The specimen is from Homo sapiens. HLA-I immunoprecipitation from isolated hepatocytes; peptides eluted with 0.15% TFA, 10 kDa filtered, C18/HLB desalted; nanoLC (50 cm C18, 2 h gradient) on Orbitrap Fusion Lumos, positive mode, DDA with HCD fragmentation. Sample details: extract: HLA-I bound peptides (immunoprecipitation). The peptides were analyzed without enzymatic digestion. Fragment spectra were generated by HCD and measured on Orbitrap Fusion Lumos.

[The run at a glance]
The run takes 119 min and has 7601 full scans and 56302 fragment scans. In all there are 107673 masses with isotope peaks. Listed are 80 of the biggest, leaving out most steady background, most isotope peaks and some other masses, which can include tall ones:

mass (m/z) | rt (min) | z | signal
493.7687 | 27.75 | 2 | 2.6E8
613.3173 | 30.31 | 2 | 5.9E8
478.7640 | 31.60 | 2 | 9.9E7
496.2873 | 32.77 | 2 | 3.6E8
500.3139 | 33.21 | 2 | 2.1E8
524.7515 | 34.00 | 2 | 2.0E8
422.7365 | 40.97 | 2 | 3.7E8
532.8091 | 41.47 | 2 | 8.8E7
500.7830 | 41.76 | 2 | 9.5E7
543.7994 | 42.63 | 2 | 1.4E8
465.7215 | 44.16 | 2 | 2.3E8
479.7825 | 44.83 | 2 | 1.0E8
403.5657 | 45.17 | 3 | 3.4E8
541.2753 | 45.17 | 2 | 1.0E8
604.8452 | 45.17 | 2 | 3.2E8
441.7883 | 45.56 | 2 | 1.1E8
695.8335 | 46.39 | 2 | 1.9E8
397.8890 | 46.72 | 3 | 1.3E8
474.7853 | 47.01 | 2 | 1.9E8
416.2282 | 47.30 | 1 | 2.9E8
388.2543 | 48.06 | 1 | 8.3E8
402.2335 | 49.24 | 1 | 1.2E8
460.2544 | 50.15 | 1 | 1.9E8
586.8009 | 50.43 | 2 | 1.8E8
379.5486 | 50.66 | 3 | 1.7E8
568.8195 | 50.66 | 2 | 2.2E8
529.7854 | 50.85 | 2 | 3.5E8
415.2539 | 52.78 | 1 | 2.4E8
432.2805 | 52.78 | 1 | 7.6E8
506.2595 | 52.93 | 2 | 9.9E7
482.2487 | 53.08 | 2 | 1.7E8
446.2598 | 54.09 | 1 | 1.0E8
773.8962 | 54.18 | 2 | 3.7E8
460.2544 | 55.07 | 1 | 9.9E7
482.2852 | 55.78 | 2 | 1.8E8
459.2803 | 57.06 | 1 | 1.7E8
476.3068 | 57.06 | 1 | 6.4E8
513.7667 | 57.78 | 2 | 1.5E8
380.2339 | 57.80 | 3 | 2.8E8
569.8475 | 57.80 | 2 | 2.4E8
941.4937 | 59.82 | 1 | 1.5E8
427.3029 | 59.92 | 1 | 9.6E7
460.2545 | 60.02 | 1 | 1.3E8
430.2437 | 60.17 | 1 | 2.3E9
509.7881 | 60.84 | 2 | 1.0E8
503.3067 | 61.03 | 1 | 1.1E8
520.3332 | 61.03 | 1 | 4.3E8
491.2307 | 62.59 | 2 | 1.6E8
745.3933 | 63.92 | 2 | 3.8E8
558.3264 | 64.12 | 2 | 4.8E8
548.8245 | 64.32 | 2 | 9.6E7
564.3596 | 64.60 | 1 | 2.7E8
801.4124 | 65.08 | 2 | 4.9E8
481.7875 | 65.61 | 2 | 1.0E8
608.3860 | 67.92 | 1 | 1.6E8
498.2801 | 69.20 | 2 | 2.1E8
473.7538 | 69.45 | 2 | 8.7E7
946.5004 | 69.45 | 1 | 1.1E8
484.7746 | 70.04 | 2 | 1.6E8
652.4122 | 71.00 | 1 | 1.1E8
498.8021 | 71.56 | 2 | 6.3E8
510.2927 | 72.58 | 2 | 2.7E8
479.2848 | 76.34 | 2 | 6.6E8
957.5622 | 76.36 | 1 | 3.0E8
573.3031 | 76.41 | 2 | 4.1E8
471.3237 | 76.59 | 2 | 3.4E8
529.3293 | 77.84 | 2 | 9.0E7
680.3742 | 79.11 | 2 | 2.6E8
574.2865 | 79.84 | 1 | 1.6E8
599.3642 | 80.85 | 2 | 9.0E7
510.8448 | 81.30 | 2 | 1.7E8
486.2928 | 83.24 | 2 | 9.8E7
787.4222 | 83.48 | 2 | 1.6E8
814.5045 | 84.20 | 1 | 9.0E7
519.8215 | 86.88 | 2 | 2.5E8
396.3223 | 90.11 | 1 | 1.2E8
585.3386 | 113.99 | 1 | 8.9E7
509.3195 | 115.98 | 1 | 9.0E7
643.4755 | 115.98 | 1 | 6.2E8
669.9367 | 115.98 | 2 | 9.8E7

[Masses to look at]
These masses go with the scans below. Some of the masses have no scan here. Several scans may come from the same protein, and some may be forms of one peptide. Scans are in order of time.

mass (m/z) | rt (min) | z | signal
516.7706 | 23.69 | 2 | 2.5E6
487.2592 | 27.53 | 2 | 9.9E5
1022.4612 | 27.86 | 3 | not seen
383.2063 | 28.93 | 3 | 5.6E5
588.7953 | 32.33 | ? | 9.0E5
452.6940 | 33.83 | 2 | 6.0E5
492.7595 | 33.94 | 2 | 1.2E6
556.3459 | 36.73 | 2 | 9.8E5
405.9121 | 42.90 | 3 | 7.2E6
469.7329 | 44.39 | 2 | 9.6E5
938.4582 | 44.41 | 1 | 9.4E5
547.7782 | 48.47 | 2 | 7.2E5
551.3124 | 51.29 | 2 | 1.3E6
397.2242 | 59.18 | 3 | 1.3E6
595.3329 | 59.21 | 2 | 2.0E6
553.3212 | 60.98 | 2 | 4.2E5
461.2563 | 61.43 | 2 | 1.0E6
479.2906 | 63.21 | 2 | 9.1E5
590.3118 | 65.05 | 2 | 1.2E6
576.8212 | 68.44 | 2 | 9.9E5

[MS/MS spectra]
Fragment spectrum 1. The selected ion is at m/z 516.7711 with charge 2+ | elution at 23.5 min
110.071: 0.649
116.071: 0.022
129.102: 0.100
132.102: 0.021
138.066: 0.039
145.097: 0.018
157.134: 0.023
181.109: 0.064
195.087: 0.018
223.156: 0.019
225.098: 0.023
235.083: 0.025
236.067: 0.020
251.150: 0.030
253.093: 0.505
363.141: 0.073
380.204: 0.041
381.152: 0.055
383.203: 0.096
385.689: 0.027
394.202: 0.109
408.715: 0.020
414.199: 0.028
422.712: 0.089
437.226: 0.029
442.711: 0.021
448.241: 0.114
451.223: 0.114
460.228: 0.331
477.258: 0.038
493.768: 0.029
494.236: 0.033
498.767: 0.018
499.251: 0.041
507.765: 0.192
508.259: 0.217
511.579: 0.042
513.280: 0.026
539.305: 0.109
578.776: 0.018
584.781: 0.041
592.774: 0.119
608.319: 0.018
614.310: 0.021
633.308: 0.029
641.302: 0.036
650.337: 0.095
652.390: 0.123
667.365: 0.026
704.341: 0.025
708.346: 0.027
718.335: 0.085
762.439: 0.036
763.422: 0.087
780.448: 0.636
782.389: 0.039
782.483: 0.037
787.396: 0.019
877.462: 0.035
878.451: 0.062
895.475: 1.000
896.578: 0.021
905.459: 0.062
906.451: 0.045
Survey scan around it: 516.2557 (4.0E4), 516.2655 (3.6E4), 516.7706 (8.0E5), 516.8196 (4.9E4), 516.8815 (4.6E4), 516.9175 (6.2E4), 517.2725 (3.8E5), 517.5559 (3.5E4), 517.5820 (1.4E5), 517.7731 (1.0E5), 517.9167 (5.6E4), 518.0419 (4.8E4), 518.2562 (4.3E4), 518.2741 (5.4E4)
Likeliest peptide: HDQLRHGGL
Confidence: firm, 99%
Annotation:
* 132.102 = y1
* 383.203 = y4
* 539.305 = y5
* 652.390 = y6
* 780.448 = y7
* 895.475 = y8
* 448.241 = y8++
* 253.093 = b2
* 381.152 = b3
* 494.236 = b4
* 650.337 = b5
* 787.396 = b6
* 394.202 = b6++
* 422.712 = b7++
* 451.223 = b8++
* 763.422 = y7-NH3
* 877.462 = y8-H2O
* 878.451 = y8-NH3
* 235.083 = b2-H2O
* 363.141 = b3-H2O
* 633.308 = b5-NH3
* 385.689 = b6-NH3++
* 414.199 = b7-NH3++
* 442.711 = b8-NH3++
* 225.098 = a2
* 507.765 = parent-H2O++
* 508.259 = parent-NH3++
* 195.087 = HG internal
* 513.280 = DQLR internal
* 110.071 = H immonium

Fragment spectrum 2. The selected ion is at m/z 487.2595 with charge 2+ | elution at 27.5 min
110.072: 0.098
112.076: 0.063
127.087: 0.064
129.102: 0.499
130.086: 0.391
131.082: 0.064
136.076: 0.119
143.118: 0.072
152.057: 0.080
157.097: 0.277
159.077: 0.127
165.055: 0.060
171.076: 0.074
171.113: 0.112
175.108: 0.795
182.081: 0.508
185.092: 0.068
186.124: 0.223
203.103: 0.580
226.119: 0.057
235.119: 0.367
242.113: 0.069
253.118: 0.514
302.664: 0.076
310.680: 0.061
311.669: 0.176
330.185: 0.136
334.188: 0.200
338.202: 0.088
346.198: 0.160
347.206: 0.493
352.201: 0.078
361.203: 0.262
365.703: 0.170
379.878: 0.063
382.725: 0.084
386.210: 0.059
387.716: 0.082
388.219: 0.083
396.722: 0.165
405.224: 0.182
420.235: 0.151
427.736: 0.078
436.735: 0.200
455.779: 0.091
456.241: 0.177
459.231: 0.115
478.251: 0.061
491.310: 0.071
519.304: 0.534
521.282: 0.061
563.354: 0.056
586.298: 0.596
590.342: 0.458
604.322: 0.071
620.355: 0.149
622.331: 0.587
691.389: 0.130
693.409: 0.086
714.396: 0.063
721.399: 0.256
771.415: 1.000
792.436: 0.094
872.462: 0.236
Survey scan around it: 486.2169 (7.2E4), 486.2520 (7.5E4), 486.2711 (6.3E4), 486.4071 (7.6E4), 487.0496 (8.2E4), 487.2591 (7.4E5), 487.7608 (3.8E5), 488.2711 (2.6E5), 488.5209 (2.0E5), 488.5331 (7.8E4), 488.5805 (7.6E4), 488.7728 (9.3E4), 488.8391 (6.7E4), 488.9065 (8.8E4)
Likeliest peptide: TTGKPHVAY
Confidence: firm, 99%
Annotation:
* 182.081 = y1
* 253.118 = y2
* 586.298 = y5
* 714.396 = y6
* 771.415 = y7
* 386.210 = y7++
* 872.462 = y8
* 436.735 = y8++
* 203.103 = b2
* 388.219 = b4
* 622.331 = b6
* 311.669 = b6++
* 721.399 = b7
* 361.203 = b7++
* 792.436 = b8
* 396.722 = b8++
* 185.092 = b2-H2O
* 242.113 = b3-H2O
* 604.322 = b6-H2O
* 302.664 = b6-H2O++
* 352.201 = b7-H2O++
* 387.716 = b8-H2O++
* 175.108 = a2
* 693.409 = a7
* 478.251 = parent-H2O++
* 131.082 = TG-CO internal
* 143.118 = VA-CO internal
* 159.077 = TG internal
* 171.113 = VA internal
* 186.124 = GK internal
* 235.119 = PH internal
* 334.188 = PHV internal
* 405.224 = PHVA internal
* 420.235 = GKPH internal
* 110.072 = H immonium
* 136.076 = Y immonium

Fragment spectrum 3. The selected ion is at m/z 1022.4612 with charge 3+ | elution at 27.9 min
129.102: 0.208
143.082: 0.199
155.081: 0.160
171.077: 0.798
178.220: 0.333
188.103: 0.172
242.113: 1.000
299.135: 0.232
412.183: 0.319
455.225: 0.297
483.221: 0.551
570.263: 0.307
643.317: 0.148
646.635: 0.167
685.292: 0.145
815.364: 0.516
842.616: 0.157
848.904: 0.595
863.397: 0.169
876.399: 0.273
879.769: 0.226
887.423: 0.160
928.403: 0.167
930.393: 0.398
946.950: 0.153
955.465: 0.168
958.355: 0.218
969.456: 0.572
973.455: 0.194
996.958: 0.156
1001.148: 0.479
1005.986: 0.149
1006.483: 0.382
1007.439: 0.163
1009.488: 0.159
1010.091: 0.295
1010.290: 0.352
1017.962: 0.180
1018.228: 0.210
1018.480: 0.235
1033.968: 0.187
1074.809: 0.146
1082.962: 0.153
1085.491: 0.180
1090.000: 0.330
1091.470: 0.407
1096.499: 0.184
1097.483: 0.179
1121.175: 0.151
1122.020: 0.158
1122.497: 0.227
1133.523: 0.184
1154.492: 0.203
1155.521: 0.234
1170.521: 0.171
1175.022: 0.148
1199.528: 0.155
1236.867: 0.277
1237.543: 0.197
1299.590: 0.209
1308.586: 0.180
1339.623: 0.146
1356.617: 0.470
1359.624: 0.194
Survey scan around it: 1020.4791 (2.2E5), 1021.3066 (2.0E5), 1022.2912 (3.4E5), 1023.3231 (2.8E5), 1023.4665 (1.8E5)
Likeliest peptide: no confident match

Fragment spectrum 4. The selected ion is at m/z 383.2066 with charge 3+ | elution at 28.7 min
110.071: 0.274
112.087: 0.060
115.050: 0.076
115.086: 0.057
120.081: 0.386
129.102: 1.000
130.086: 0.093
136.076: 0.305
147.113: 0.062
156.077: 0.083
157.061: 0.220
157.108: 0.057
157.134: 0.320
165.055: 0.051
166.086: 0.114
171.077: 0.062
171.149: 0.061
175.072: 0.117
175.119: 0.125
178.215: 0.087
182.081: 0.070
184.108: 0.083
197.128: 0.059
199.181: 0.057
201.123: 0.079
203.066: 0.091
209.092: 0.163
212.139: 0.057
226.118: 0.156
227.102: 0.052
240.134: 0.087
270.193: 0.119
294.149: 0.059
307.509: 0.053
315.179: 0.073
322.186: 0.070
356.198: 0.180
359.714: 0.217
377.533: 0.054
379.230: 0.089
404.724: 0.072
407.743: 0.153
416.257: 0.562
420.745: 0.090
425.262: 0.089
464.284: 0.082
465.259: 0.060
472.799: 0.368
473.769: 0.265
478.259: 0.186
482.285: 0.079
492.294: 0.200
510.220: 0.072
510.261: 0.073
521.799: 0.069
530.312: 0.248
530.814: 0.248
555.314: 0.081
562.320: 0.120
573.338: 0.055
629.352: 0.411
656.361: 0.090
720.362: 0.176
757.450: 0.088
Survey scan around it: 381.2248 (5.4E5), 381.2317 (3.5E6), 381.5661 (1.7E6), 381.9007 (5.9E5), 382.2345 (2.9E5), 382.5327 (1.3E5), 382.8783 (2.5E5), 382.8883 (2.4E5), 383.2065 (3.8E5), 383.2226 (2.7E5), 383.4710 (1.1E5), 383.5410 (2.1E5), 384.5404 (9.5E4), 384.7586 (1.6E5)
Likeliest peptide: KDM[+15.9949]KHRLGF
Confidence: firm, 99%
Annotation:
* 166.086 = y1
* 492.294 = y4
* 629.352 = y5
* 315.179 = y5++
* 757.450 = y6
* 379.230 = y6++
* 510.261 = y8++
* 478.259 = y8-CH4SO++
* 226.118 = b2-H2O
* 227.102 = b2-NH3
* 377.533 = parent-NH3+++
* 110.071 = H immonium
* 112.087 = R-NH3 immonium
* 120.081 = F immonium

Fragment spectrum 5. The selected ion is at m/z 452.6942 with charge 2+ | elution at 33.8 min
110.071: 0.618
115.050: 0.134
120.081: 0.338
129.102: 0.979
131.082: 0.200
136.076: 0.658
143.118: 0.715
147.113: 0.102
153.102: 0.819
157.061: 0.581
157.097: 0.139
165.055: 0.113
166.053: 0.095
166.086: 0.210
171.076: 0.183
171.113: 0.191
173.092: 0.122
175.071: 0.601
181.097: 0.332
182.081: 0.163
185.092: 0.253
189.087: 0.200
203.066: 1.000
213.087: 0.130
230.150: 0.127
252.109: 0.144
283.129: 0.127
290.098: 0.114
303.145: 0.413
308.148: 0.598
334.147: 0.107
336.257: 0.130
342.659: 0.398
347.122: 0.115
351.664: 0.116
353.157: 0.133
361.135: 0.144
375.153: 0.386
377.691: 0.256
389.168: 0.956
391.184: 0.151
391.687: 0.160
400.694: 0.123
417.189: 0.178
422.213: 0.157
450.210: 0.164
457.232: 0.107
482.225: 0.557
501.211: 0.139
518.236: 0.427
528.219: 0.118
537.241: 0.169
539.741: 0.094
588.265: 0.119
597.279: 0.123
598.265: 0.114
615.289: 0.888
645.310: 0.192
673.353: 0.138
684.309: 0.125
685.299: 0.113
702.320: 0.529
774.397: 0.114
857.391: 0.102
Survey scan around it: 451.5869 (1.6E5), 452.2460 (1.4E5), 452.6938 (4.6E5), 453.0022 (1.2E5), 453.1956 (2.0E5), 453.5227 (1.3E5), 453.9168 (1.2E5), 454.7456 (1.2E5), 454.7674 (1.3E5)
Likeliest peptide: SDSPTNHF
Confidence: firm, 99%
Annotation:
* 166.086 = y1
* 303.145 = y2
* 417.189 = y3
* 518.236 = y4
* 615.289 = y5
* 308.148 = y5++
* 702.320 = y6
* 351.664 = y6++
* 203.066 = b2
* 290.098 = b3
* 501.211 = y4-NH3
* 597.279 = y5-H2O
* 598.265 = y5-NH3
* 684.309 = y6-H2O
* 685.299 = y6-NH3
* 342.659 = y6-H2O++
* 175.071 = a2
* 353.157 = TNH internal
* 450.210 = PTNH internal
* 110.071 = H immonium
* 120.081 = F immonium

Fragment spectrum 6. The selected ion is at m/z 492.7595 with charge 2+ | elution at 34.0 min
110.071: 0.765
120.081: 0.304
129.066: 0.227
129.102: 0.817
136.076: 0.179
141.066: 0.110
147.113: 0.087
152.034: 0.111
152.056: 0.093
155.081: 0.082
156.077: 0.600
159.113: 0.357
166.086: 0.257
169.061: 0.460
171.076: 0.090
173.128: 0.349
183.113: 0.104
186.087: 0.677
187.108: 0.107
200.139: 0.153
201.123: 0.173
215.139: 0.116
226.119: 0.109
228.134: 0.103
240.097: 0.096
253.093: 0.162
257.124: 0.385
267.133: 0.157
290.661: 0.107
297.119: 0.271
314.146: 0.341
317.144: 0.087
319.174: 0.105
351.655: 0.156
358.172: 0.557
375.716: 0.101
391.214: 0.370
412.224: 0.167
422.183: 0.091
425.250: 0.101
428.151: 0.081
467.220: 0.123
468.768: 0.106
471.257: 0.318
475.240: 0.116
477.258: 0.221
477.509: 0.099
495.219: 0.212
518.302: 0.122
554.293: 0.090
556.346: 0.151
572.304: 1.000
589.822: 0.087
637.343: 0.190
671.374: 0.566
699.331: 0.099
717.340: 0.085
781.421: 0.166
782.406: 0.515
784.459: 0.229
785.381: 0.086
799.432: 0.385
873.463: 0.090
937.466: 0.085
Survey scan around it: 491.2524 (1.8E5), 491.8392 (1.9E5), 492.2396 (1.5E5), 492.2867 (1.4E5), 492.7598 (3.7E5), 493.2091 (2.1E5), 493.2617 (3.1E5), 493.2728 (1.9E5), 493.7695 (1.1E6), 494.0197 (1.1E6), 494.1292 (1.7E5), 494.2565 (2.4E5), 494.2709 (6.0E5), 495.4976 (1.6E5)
Likeliest peptide: GQQVTLTTH
Confidence: firm, 99%
Annotation:
* 156.077 = y1
* 257.124 = y2
* 358.172 = y3
* 471.257 = y4
* 572.304 = y5
* 671.374 = y6
* 799.432 = y7
* 186.087 = b2
* 314.146 = b3
* 554.293 = y5-H2O
* 781.421 = y7-H2O
* 782.406 = y7-NH3
* 391.214 = y7-H2O++
* 169.061 = b2-NH3
* 297.119 = b3-NH3
* 173.128 = VT-CO internal
* 183.113 = VT-H2O internal
* 200.139 = QV-CO internal
* 201.123 = VT internal
* 215.139 = TL internal
* 228.134 = QV internal
* 110.071 = H immonium

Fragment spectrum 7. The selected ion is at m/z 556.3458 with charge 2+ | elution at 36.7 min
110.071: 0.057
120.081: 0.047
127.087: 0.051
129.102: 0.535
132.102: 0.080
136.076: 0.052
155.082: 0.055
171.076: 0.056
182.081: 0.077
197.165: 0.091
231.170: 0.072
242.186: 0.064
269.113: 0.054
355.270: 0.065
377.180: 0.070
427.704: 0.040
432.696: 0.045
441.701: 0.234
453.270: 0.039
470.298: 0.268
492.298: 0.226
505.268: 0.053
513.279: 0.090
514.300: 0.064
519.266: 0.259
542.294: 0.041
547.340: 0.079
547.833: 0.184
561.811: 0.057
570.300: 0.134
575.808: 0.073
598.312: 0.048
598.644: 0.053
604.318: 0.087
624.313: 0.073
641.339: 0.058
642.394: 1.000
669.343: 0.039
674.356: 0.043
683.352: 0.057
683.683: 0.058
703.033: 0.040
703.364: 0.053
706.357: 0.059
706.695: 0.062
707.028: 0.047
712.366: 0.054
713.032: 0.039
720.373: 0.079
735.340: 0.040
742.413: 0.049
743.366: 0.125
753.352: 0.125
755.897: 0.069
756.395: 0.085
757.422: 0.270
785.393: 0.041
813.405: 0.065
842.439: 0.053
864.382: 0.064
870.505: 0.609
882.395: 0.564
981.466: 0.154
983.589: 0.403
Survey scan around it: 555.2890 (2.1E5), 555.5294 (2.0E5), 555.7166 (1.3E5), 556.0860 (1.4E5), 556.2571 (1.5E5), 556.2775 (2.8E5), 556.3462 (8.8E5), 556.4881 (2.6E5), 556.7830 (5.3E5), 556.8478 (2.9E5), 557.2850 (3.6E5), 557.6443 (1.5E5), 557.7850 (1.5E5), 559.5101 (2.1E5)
Likeliest peptide: KLLDPERKL
Confidence: fair, 75%
Competing matches: KLLDPIREK (speculative, 15%)
The fragments do not clearly separate these candidates.
Annotation (top candidate):
* 132.102 = y1
* 642.394 = y5
* 757.422 = y6
* 870.505 = y7
* 983.589 = y8
* 492.298 = y8++
* 242.186 = b2
* 355.270 = b3
* 470.298 = b4
* 453.270 = b4-NH3
* 547.340 = parent-H2O++
* 547.833 = parent-NH3++

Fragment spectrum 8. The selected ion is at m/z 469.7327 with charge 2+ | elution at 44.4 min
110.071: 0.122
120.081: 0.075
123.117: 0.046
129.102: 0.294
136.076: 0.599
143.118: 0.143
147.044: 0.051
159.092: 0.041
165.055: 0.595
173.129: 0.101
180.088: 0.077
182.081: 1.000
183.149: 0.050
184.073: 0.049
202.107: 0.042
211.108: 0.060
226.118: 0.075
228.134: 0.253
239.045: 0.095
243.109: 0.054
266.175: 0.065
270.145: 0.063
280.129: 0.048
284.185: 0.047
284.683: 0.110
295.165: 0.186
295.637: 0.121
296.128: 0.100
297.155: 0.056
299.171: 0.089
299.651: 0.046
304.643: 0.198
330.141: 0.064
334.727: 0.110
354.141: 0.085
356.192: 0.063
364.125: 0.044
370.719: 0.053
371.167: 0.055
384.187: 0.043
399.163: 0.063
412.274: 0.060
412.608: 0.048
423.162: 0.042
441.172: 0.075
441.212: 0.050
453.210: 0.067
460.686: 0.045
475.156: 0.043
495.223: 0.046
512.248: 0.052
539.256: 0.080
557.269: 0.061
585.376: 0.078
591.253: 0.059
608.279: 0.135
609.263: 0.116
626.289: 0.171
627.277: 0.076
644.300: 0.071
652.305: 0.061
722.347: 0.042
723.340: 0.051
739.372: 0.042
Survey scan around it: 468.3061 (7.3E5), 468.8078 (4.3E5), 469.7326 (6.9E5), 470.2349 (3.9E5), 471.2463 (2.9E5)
Likeliest peptide: VQAGNSSLY
Confidence: firm, 99%
Annotation:
* 182.081 = y1
* 295.165 = y2
* 228.134 = b2
* 299.171 = b3
* 356.192 = b4
* 557.269 = b6
* 644.300 = b7
* 211.108 = b2-NH3
* 453.210 = b5-NH3
* 539.256 = b6-H2O
* 626.289 = b7-H2O
* 627.277 = b7-NH3
* 739.372 = b8-H2O
* 243.109 = AGN internal
* 330.141 = AGNS internal
* 371.167 = QAGN internal
* 136.076 = Y immonium

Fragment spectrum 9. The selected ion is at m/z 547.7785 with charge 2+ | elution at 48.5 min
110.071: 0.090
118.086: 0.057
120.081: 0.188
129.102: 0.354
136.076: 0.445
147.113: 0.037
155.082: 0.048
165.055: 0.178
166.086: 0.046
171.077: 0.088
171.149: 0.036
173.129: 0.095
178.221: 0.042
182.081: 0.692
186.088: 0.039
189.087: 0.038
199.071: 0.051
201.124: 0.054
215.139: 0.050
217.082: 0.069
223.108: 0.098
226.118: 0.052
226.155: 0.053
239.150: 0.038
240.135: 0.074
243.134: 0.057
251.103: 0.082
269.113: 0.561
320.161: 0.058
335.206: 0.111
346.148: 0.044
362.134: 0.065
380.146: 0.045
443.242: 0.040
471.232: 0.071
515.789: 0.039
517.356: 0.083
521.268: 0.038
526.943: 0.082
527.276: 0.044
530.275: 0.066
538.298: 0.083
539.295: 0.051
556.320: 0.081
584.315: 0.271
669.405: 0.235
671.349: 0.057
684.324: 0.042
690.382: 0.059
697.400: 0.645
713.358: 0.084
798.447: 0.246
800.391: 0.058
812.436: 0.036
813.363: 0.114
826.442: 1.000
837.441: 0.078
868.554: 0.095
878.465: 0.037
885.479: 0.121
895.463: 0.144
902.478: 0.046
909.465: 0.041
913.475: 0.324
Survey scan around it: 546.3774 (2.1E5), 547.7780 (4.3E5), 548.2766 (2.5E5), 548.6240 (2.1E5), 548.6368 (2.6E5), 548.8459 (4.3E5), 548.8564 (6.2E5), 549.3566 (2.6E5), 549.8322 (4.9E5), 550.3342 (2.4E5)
Likeliest peptide: GQRELIESY
Confidence: firm, 99%
Annotation:
* 182.081 = y1
* 269.113 = y2
* 909.465 = y7
* 186.088 = b2
* 471.232 = b4
* 584.315 = b5
* 697.400 = b6
* 826.442 = b7
* 913.475 = b8
* 251.103 = y2-H2O
* 380.146 = y3-H2O
* 895.463 = b8-H2O
* 556.320 = a5
* 669.405 = a6
* 798.447 = a7
* 885.479 = a8
* 189.087 = ES-CO internal
* 199.071 = ES-H2O internal
* 215.139 = EL-CO internal
* 217.082 = ES internal
* 243.134 = EL internal
* 136.076 = Y immonium

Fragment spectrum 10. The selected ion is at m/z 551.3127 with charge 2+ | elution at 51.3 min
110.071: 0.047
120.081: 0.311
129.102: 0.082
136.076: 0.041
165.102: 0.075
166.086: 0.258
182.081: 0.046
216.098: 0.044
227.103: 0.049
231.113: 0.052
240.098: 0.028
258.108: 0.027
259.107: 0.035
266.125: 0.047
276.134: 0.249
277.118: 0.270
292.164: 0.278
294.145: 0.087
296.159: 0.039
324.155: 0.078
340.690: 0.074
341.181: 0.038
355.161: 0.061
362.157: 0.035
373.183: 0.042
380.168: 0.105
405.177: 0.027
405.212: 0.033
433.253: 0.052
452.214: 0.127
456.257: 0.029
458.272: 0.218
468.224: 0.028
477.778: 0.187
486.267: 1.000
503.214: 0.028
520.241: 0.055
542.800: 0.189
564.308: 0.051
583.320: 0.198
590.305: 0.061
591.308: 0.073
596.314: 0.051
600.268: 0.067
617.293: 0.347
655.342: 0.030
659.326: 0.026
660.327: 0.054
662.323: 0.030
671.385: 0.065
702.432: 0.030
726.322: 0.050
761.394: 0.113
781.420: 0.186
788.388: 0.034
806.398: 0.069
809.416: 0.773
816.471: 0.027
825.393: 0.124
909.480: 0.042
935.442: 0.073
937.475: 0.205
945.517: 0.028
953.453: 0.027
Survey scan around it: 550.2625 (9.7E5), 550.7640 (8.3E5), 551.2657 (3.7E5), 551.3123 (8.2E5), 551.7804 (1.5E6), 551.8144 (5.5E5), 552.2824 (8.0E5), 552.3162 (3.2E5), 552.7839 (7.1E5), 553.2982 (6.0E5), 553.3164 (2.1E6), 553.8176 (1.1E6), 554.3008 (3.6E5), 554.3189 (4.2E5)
Likeliest peptide: RENPVLRAF
Confidence: good, 90%
Annotation:
* 166.086 = y1
* 702.432 = y6
* 816.471 = y7
* 945.517 = y8
* 596.314 = b5
* 433.253 = b7++
* 542.800 = parent-NH3++
* 120.081 = F immonium
Likely also present: RESLPPEQF, charge 2, m/z 551.78; its peaks: y2 294.145, b3 373.183, b4 486.267, y4 520.241, b5 583.320, y5 617.293, b7 809.416, b8 937.475

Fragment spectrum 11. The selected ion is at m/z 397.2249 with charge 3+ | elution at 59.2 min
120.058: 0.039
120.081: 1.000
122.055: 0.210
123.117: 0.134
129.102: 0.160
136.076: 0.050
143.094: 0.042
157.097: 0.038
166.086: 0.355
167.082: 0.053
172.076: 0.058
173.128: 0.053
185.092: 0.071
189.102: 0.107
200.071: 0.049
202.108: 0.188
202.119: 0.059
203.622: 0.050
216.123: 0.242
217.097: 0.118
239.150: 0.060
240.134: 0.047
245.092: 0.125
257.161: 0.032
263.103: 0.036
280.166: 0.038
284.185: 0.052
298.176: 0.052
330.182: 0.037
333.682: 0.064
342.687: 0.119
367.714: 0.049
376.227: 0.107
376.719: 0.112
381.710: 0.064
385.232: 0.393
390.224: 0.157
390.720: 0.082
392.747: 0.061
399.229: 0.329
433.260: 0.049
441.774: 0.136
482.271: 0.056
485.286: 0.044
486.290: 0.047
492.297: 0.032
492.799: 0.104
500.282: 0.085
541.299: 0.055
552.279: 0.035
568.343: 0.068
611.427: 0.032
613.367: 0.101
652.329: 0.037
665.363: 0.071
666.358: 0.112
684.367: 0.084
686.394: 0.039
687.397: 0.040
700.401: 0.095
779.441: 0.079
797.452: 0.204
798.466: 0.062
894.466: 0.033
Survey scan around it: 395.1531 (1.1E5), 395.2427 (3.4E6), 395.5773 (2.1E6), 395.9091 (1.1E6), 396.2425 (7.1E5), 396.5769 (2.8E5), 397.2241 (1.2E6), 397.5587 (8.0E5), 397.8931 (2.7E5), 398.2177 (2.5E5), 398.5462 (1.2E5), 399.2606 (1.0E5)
Likeliest peptide: KQKDPSLLNF
Confidence: firm, 99%
Annotation:
* 166.086 = y1
* 257.161 = b2
* 500.282 = b4
* 684.367 = b6
* 342.687 = b6++
* 797.452 = b7
* 399.229 = b7++
* 263.103 = y2-NH3
* 239.150 = b2-H2O
* 240.134 = b2-NH3
* 120.081 = b2-H2O++
* 482.271 = b4-H2O
* 666.358 = b6-H2O
* 333.682 = b6-H2O++
* 779.441 = b7-H2O
* 390.224 = b7-H2O++
* 390.720 = b7-NH3++
* 157.097 = PS-CO internal
* 167.082 = PS-H2O internal
* 185.092 = PS internal
* 280.166 = PSL-H2O internal
* 298.176 = PSL internal

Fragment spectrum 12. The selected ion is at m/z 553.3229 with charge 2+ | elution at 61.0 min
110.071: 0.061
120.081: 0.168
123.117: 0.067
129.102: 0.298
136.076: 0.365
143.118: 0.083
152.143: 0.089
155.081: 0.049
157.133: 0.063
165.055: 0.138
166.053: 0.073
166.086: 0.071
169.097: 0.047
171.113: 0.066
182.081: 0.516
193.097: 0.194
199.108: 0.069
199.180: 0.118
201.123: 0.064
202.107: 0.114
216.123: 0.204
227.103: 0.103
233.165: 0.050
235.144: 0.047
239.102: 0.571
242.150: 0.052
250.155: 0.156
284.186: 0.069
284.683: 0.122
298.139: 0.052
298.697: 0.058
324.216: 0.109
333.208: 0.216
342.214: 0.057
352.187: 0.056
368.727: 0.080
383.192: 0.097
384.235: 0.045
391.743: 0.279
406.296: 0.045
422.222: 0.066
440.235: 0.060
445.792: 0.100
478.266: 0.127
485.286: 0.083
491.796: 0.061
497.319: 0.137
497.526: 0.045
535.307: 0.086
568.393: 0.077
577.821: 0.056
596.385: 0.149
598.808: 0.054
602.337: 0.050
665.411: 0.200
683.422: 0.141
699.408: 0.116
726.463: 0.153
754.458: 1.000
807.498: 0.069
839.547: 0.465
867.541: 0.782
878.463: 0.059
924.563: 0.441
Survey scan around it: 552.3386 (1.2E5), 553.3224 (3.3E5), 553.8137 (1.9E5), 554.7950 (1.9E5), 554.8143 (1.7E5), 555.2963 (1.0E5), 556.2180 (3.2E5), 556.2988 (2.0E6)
Likeliest peptide: RVQIVSAIGY
Confidence: firm, 99%
Annotation:
* 182.081 = y1
* 239.102 = y2
* 352.187 = y3
* 384.235 = b3
* 497.319 = b4
* 596.385 = b5
* 298.697 = b5++
* 683.422 = b6
* 342.214 = b6++
* 754.458 = b7
* 867.541 = b8
* 924.563 = b9
* 665.411 = b6-H2O
* 333.208 = b6-H2O++
* 368.727 = b7-H2O++
* 568.393 = a5
* 726.463 = a7
* 839.547 = a8
* 143.118 = IG-CO internal
* 171.113 = IG internal
* 242.150 = QI internal
* 136.076 = Y immonium

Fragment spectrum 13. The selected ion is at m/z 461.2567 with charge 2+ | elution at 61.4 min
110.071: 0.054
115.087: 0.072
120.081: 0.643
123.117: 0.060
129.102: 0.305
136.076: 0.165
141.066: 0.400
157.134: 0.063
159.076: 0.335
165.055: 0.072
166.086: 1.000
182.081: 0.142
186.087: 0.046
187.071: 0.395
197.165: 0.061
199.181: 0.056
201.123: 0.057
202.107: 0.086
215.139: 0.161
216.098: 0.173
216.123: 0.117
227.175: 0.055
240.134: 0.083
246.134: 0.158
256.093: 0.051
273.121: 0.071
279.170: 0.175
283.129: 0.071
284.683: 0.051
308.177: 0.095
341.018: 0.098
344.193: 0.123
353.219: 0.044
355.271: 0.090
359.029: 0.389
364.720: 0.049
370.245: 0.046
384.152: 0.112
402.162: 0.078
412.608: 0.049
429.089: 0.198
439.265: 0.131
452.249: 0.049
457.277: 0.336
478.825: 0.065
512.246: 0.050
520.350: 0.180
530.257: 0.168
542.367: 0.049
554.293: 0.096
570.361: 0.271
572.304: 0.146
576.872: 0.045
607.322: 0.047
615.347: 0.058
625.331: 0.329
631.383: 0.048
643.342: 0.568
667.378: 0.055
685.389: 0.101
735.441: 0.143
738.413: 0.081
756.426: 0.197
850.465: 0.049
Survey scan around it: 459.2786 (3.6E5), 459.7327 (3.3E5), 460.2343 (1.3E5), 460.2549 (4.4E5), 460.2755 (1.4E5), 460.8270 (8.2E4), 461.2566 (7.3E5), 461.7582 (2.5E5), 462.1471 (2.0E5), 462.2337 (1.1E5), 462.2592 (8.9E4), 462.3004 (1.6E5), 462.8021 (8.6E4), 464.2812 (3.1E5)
Likeliest peptide: ADSQKLLF
Confidence: good, 95%
Annotation:
* 166.086 = y1
* 279.170 = y2
* 520.350 = y4
* 735.441 = y6
* 850.465 = y7
* 187.071 = b2
* 402.162 = b4
* 530.257 = b5
* 643.342 = b6
* 756.426 = b7
* 631.383 = y5-NH3
* 256.093 = b3-H2O
* 384.152 = b4-H2O
* 512.246 = b5-H2O
* 625.331 = b6-H2O
* 738.413 = b7-H2O
* 159.076 = a2
* 615.347 = a6
* 452.249 = parent-H2O++
* 199.181 = LL-CO internal
* 216.098 = SQ internal
* 227.175 = LL internal
* 344.193 = SQK internal
* 355.271 = KLL internal
* 370.245 = QKL internal
* 457.277 = SQKL internal
* 120.081 = F immonium

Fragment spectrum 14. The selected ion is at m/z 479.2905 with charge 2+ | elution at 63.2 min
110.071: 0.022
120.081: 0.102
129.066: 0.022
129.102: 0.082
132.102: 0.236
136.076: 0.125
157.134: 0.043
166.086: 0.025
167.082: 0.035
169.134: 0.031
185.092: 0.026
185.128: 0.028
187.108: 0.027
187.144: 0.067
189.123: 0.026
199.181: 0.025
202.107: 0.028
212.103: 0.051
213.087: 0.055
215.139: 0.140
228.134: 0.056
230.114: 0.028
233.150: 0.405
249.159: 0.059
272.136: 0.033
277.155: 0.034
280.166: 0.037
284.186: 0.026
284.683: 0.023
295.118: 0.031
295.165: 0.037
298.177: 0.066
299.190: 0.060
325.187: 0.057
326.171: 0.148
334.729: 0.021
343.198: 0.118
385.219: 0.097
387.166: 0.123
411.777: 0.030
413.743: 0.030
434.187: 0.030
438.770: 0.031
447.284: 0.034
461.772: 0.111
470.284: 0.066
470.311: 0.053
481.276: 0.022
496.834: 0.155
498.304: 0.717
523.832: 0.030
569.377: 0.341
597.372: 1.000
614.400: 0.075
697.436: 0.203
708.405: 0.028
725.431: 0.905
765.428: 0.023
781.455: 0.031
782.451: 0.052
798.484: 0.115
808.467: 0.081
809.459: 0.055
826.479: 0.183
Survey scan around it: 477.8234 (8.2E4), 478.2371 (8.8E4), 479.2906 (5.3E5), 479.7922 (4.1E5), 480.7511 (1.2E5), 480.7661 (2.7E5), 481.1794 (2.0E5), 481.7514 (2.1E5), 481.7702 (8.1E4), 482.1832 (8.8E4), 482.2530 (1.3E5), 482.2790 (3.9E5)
Likeliest peptide: RDLLVQTL
Confidence: firm, 99%
Annotation:
* 132.102 = y1
* 233.150 = y2
* 272.136 = b2
* 385.219 = b3
* 498.304 = b4
* 597.372 = b5
* 299.190 = b5++
* 725.431 = b6
* 826.479 = b7
* 413.743 = b7++
* 215.139 = y2-H2O
* 343.198 = y3-H2O
* 481.276 = b4-NH3
* 708.405 = b6-NH3
* 808.467 = b7-H2O
* 809.459 = b7-NH3
* 470.311 = a4
* 569.377 = a5
* 697.436 = a6
* 798.484 = a7
* 470.284 = parent-H2O++
* 212.103 = QT-H2O internal
* 228.134 = VQ internal
* 230.114 = QT internal

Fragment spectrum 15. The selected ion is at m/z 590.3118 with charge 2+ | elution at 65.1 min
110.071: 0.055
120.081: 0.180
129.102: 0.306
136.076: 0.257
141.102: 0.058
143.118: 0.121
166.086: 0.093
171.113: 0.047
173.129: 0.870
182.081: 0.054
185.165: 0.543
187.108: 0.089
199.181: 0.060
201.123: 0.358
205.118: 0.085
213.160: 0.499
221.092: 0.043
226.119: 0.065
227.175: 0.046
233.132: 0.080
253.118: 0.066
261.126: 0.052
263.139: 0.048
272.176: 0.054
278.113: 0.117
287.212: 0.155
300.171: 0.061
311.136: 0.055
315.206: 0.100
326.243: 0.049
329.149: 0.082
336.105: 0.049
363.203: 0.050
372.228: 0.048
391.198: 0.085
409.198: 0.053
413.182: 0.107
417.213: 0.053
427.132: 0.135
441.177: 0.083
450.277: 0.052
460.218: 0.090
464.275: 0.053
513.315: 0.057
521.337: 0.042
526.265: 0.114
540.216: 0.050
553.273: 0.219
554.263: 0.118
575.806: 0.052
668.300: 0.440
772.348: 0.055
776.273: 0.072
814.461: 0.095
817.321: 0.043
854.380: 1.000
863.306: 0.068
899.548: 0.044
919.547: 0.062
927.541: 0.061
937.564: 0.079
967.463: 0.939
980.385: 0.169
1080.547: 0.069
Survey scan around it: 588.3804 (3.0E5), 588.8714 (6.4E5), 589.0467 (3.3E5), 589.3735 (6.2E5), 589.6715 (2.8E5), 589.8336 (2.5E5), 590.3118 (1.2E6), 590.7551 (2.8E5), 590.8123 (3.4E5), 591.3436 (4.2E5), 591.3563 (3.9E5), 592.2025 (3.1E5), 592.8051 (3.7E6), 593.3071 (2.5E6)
Likeliest peptide: VIIWDTNRY
Confidence: firm, 99%
Annotation:
* 182.081 = y1
* 553.273 = y4
* 668.300 = y5
* 854.380 = y6
* 967.463 = y7
* 1080.547 = y8
* 213.160 = b2
* 326.243 = b3
* 185.165 = a2
* 199.181 = II-CO internal
* 227.175 = II internal
* 272.176 = IW-CO internal
* 300.171 = IW internal
* 136.076 = Y immonium

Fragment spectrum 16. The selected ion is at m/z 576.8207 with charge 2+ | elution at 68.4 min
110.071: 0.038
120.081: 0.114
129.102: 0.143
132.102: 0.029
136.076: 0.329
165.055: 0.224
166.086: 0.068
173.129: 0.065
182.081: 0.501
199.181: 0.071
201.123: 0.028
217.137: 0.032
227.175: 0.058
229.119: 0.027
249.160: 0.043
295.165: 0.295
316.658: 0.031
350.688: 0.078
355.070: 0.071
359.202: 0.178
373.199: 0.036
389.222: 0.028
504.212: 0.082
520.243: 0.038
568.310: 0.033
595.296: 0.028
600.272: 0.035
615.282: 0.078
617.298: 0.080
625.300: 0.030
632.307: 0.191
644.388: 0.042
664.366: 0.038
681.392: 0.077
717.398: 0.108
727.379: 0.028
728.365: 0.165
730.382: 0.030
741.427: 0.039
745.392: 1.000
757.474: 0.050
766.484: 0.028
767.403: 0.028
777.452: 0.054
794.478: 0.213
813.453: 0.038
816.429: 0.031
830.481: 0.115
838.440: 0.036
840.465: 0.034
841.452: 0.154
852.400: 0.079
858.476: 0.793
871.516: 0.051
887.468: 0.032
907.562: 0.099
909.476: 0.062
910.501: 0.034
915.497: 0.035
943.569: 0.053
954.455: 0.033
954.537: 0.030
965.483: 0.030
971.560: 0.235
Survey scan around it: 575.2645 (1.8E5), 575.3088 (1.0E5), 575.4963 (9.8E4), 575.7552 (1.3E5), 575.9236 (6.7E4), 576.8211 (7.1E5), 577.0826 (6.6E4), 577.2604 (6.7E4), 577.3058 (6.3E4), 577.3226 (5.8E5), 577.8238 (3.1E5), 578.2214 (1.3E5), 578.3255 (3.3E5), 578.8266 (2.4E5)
Likeliest peptide: KLM[+15.9949]ENILLY
Confidence: firm, 99%
Annotation:
* 182.081 = y1
* 295.165 = y2
* 389.222 = b3
* 632.307 = b5
* 316.658 = b5++
* 745.392 = b6
* 373.199 = b6++
* 858.476 = b7
* 971.560 = b8
* 615.282 = b5-NH3
* 681.392 = b6-CH4SO
* 727.379 = b6-H2O
* 728.365 = b6-NH3
* 794.478 = b7-CH4SO
* 840.465 = b7-H2O
* 841.452 = b7-NH3
* 907.562 = b8-CH4SO
* 954.537 = b8-NH3
* 717.398 = a6
* 830.481 = a7
* 943.569 = a8
* 568.310 = parent-NH3++
* 199.181 = IL-CO internal
* 227.175 = IL internal
* 504.212 = LM[+15.9949]EN internal
* 136.076 = Y immonium

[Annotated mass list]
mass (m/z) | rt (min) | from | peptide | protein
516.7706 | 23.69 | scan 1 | HDQLRHGGL | SGTA
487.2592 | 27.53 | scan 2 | TTGKPHVAY | YARS1
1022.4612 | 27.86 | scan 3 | unknown | -
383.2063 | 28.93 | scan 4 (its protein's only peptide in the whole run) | KDM[+15.9949]KHRLGF | RGS4 (rests on one peptide)
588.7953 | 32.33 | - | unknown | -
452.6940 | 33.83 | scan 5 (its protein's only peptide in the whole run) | SDSPTNHF | MED1 (rests on one peptide)
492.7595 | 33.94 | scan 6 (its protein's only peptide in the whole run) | GQQVTLTTH | TMEM223 (rests on one peptide)
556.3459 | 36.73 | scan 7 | KLLDPERKL (uncertain) | -
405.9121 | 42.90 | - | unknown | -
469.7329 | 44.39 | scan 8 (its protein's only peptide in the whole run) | VQAGNSSLY | PSAT1 (rests on one peptide)
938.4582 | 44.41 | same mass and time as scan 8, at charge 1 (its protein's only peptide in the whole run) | VQAGNSSLY | PSAT1 (rests on one peptide)
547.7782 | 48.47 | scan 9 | GQRELIESY | TRMT11
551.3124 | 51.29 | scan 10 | RENPVLRAF | PLXNB2
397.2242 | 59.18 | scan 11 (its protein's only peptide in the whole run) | KQKDPSLLNF | LBR (rests on one peptide)
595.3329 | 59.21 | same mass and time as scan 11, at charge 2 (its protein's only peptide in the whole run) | KQKDPSLLNF | LBR (rests on one peptide)
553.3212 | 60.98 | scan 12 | RVQIVSAIGY | ZNFX1
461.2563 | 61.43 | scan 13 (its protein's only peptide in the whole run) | ADSQKLLF | RAB17 (rests on one peptide)
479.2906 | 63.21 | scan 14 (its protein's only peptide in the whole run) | RDLLVQTL | CEP43 (rests on one peptide)
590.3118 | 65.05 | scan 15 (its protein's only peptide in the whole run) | VIIWDTNRY | DCAF10 (rests on one peptide)
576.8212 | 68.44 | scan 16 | KLM[+15.9949]ENILLY | IRAK2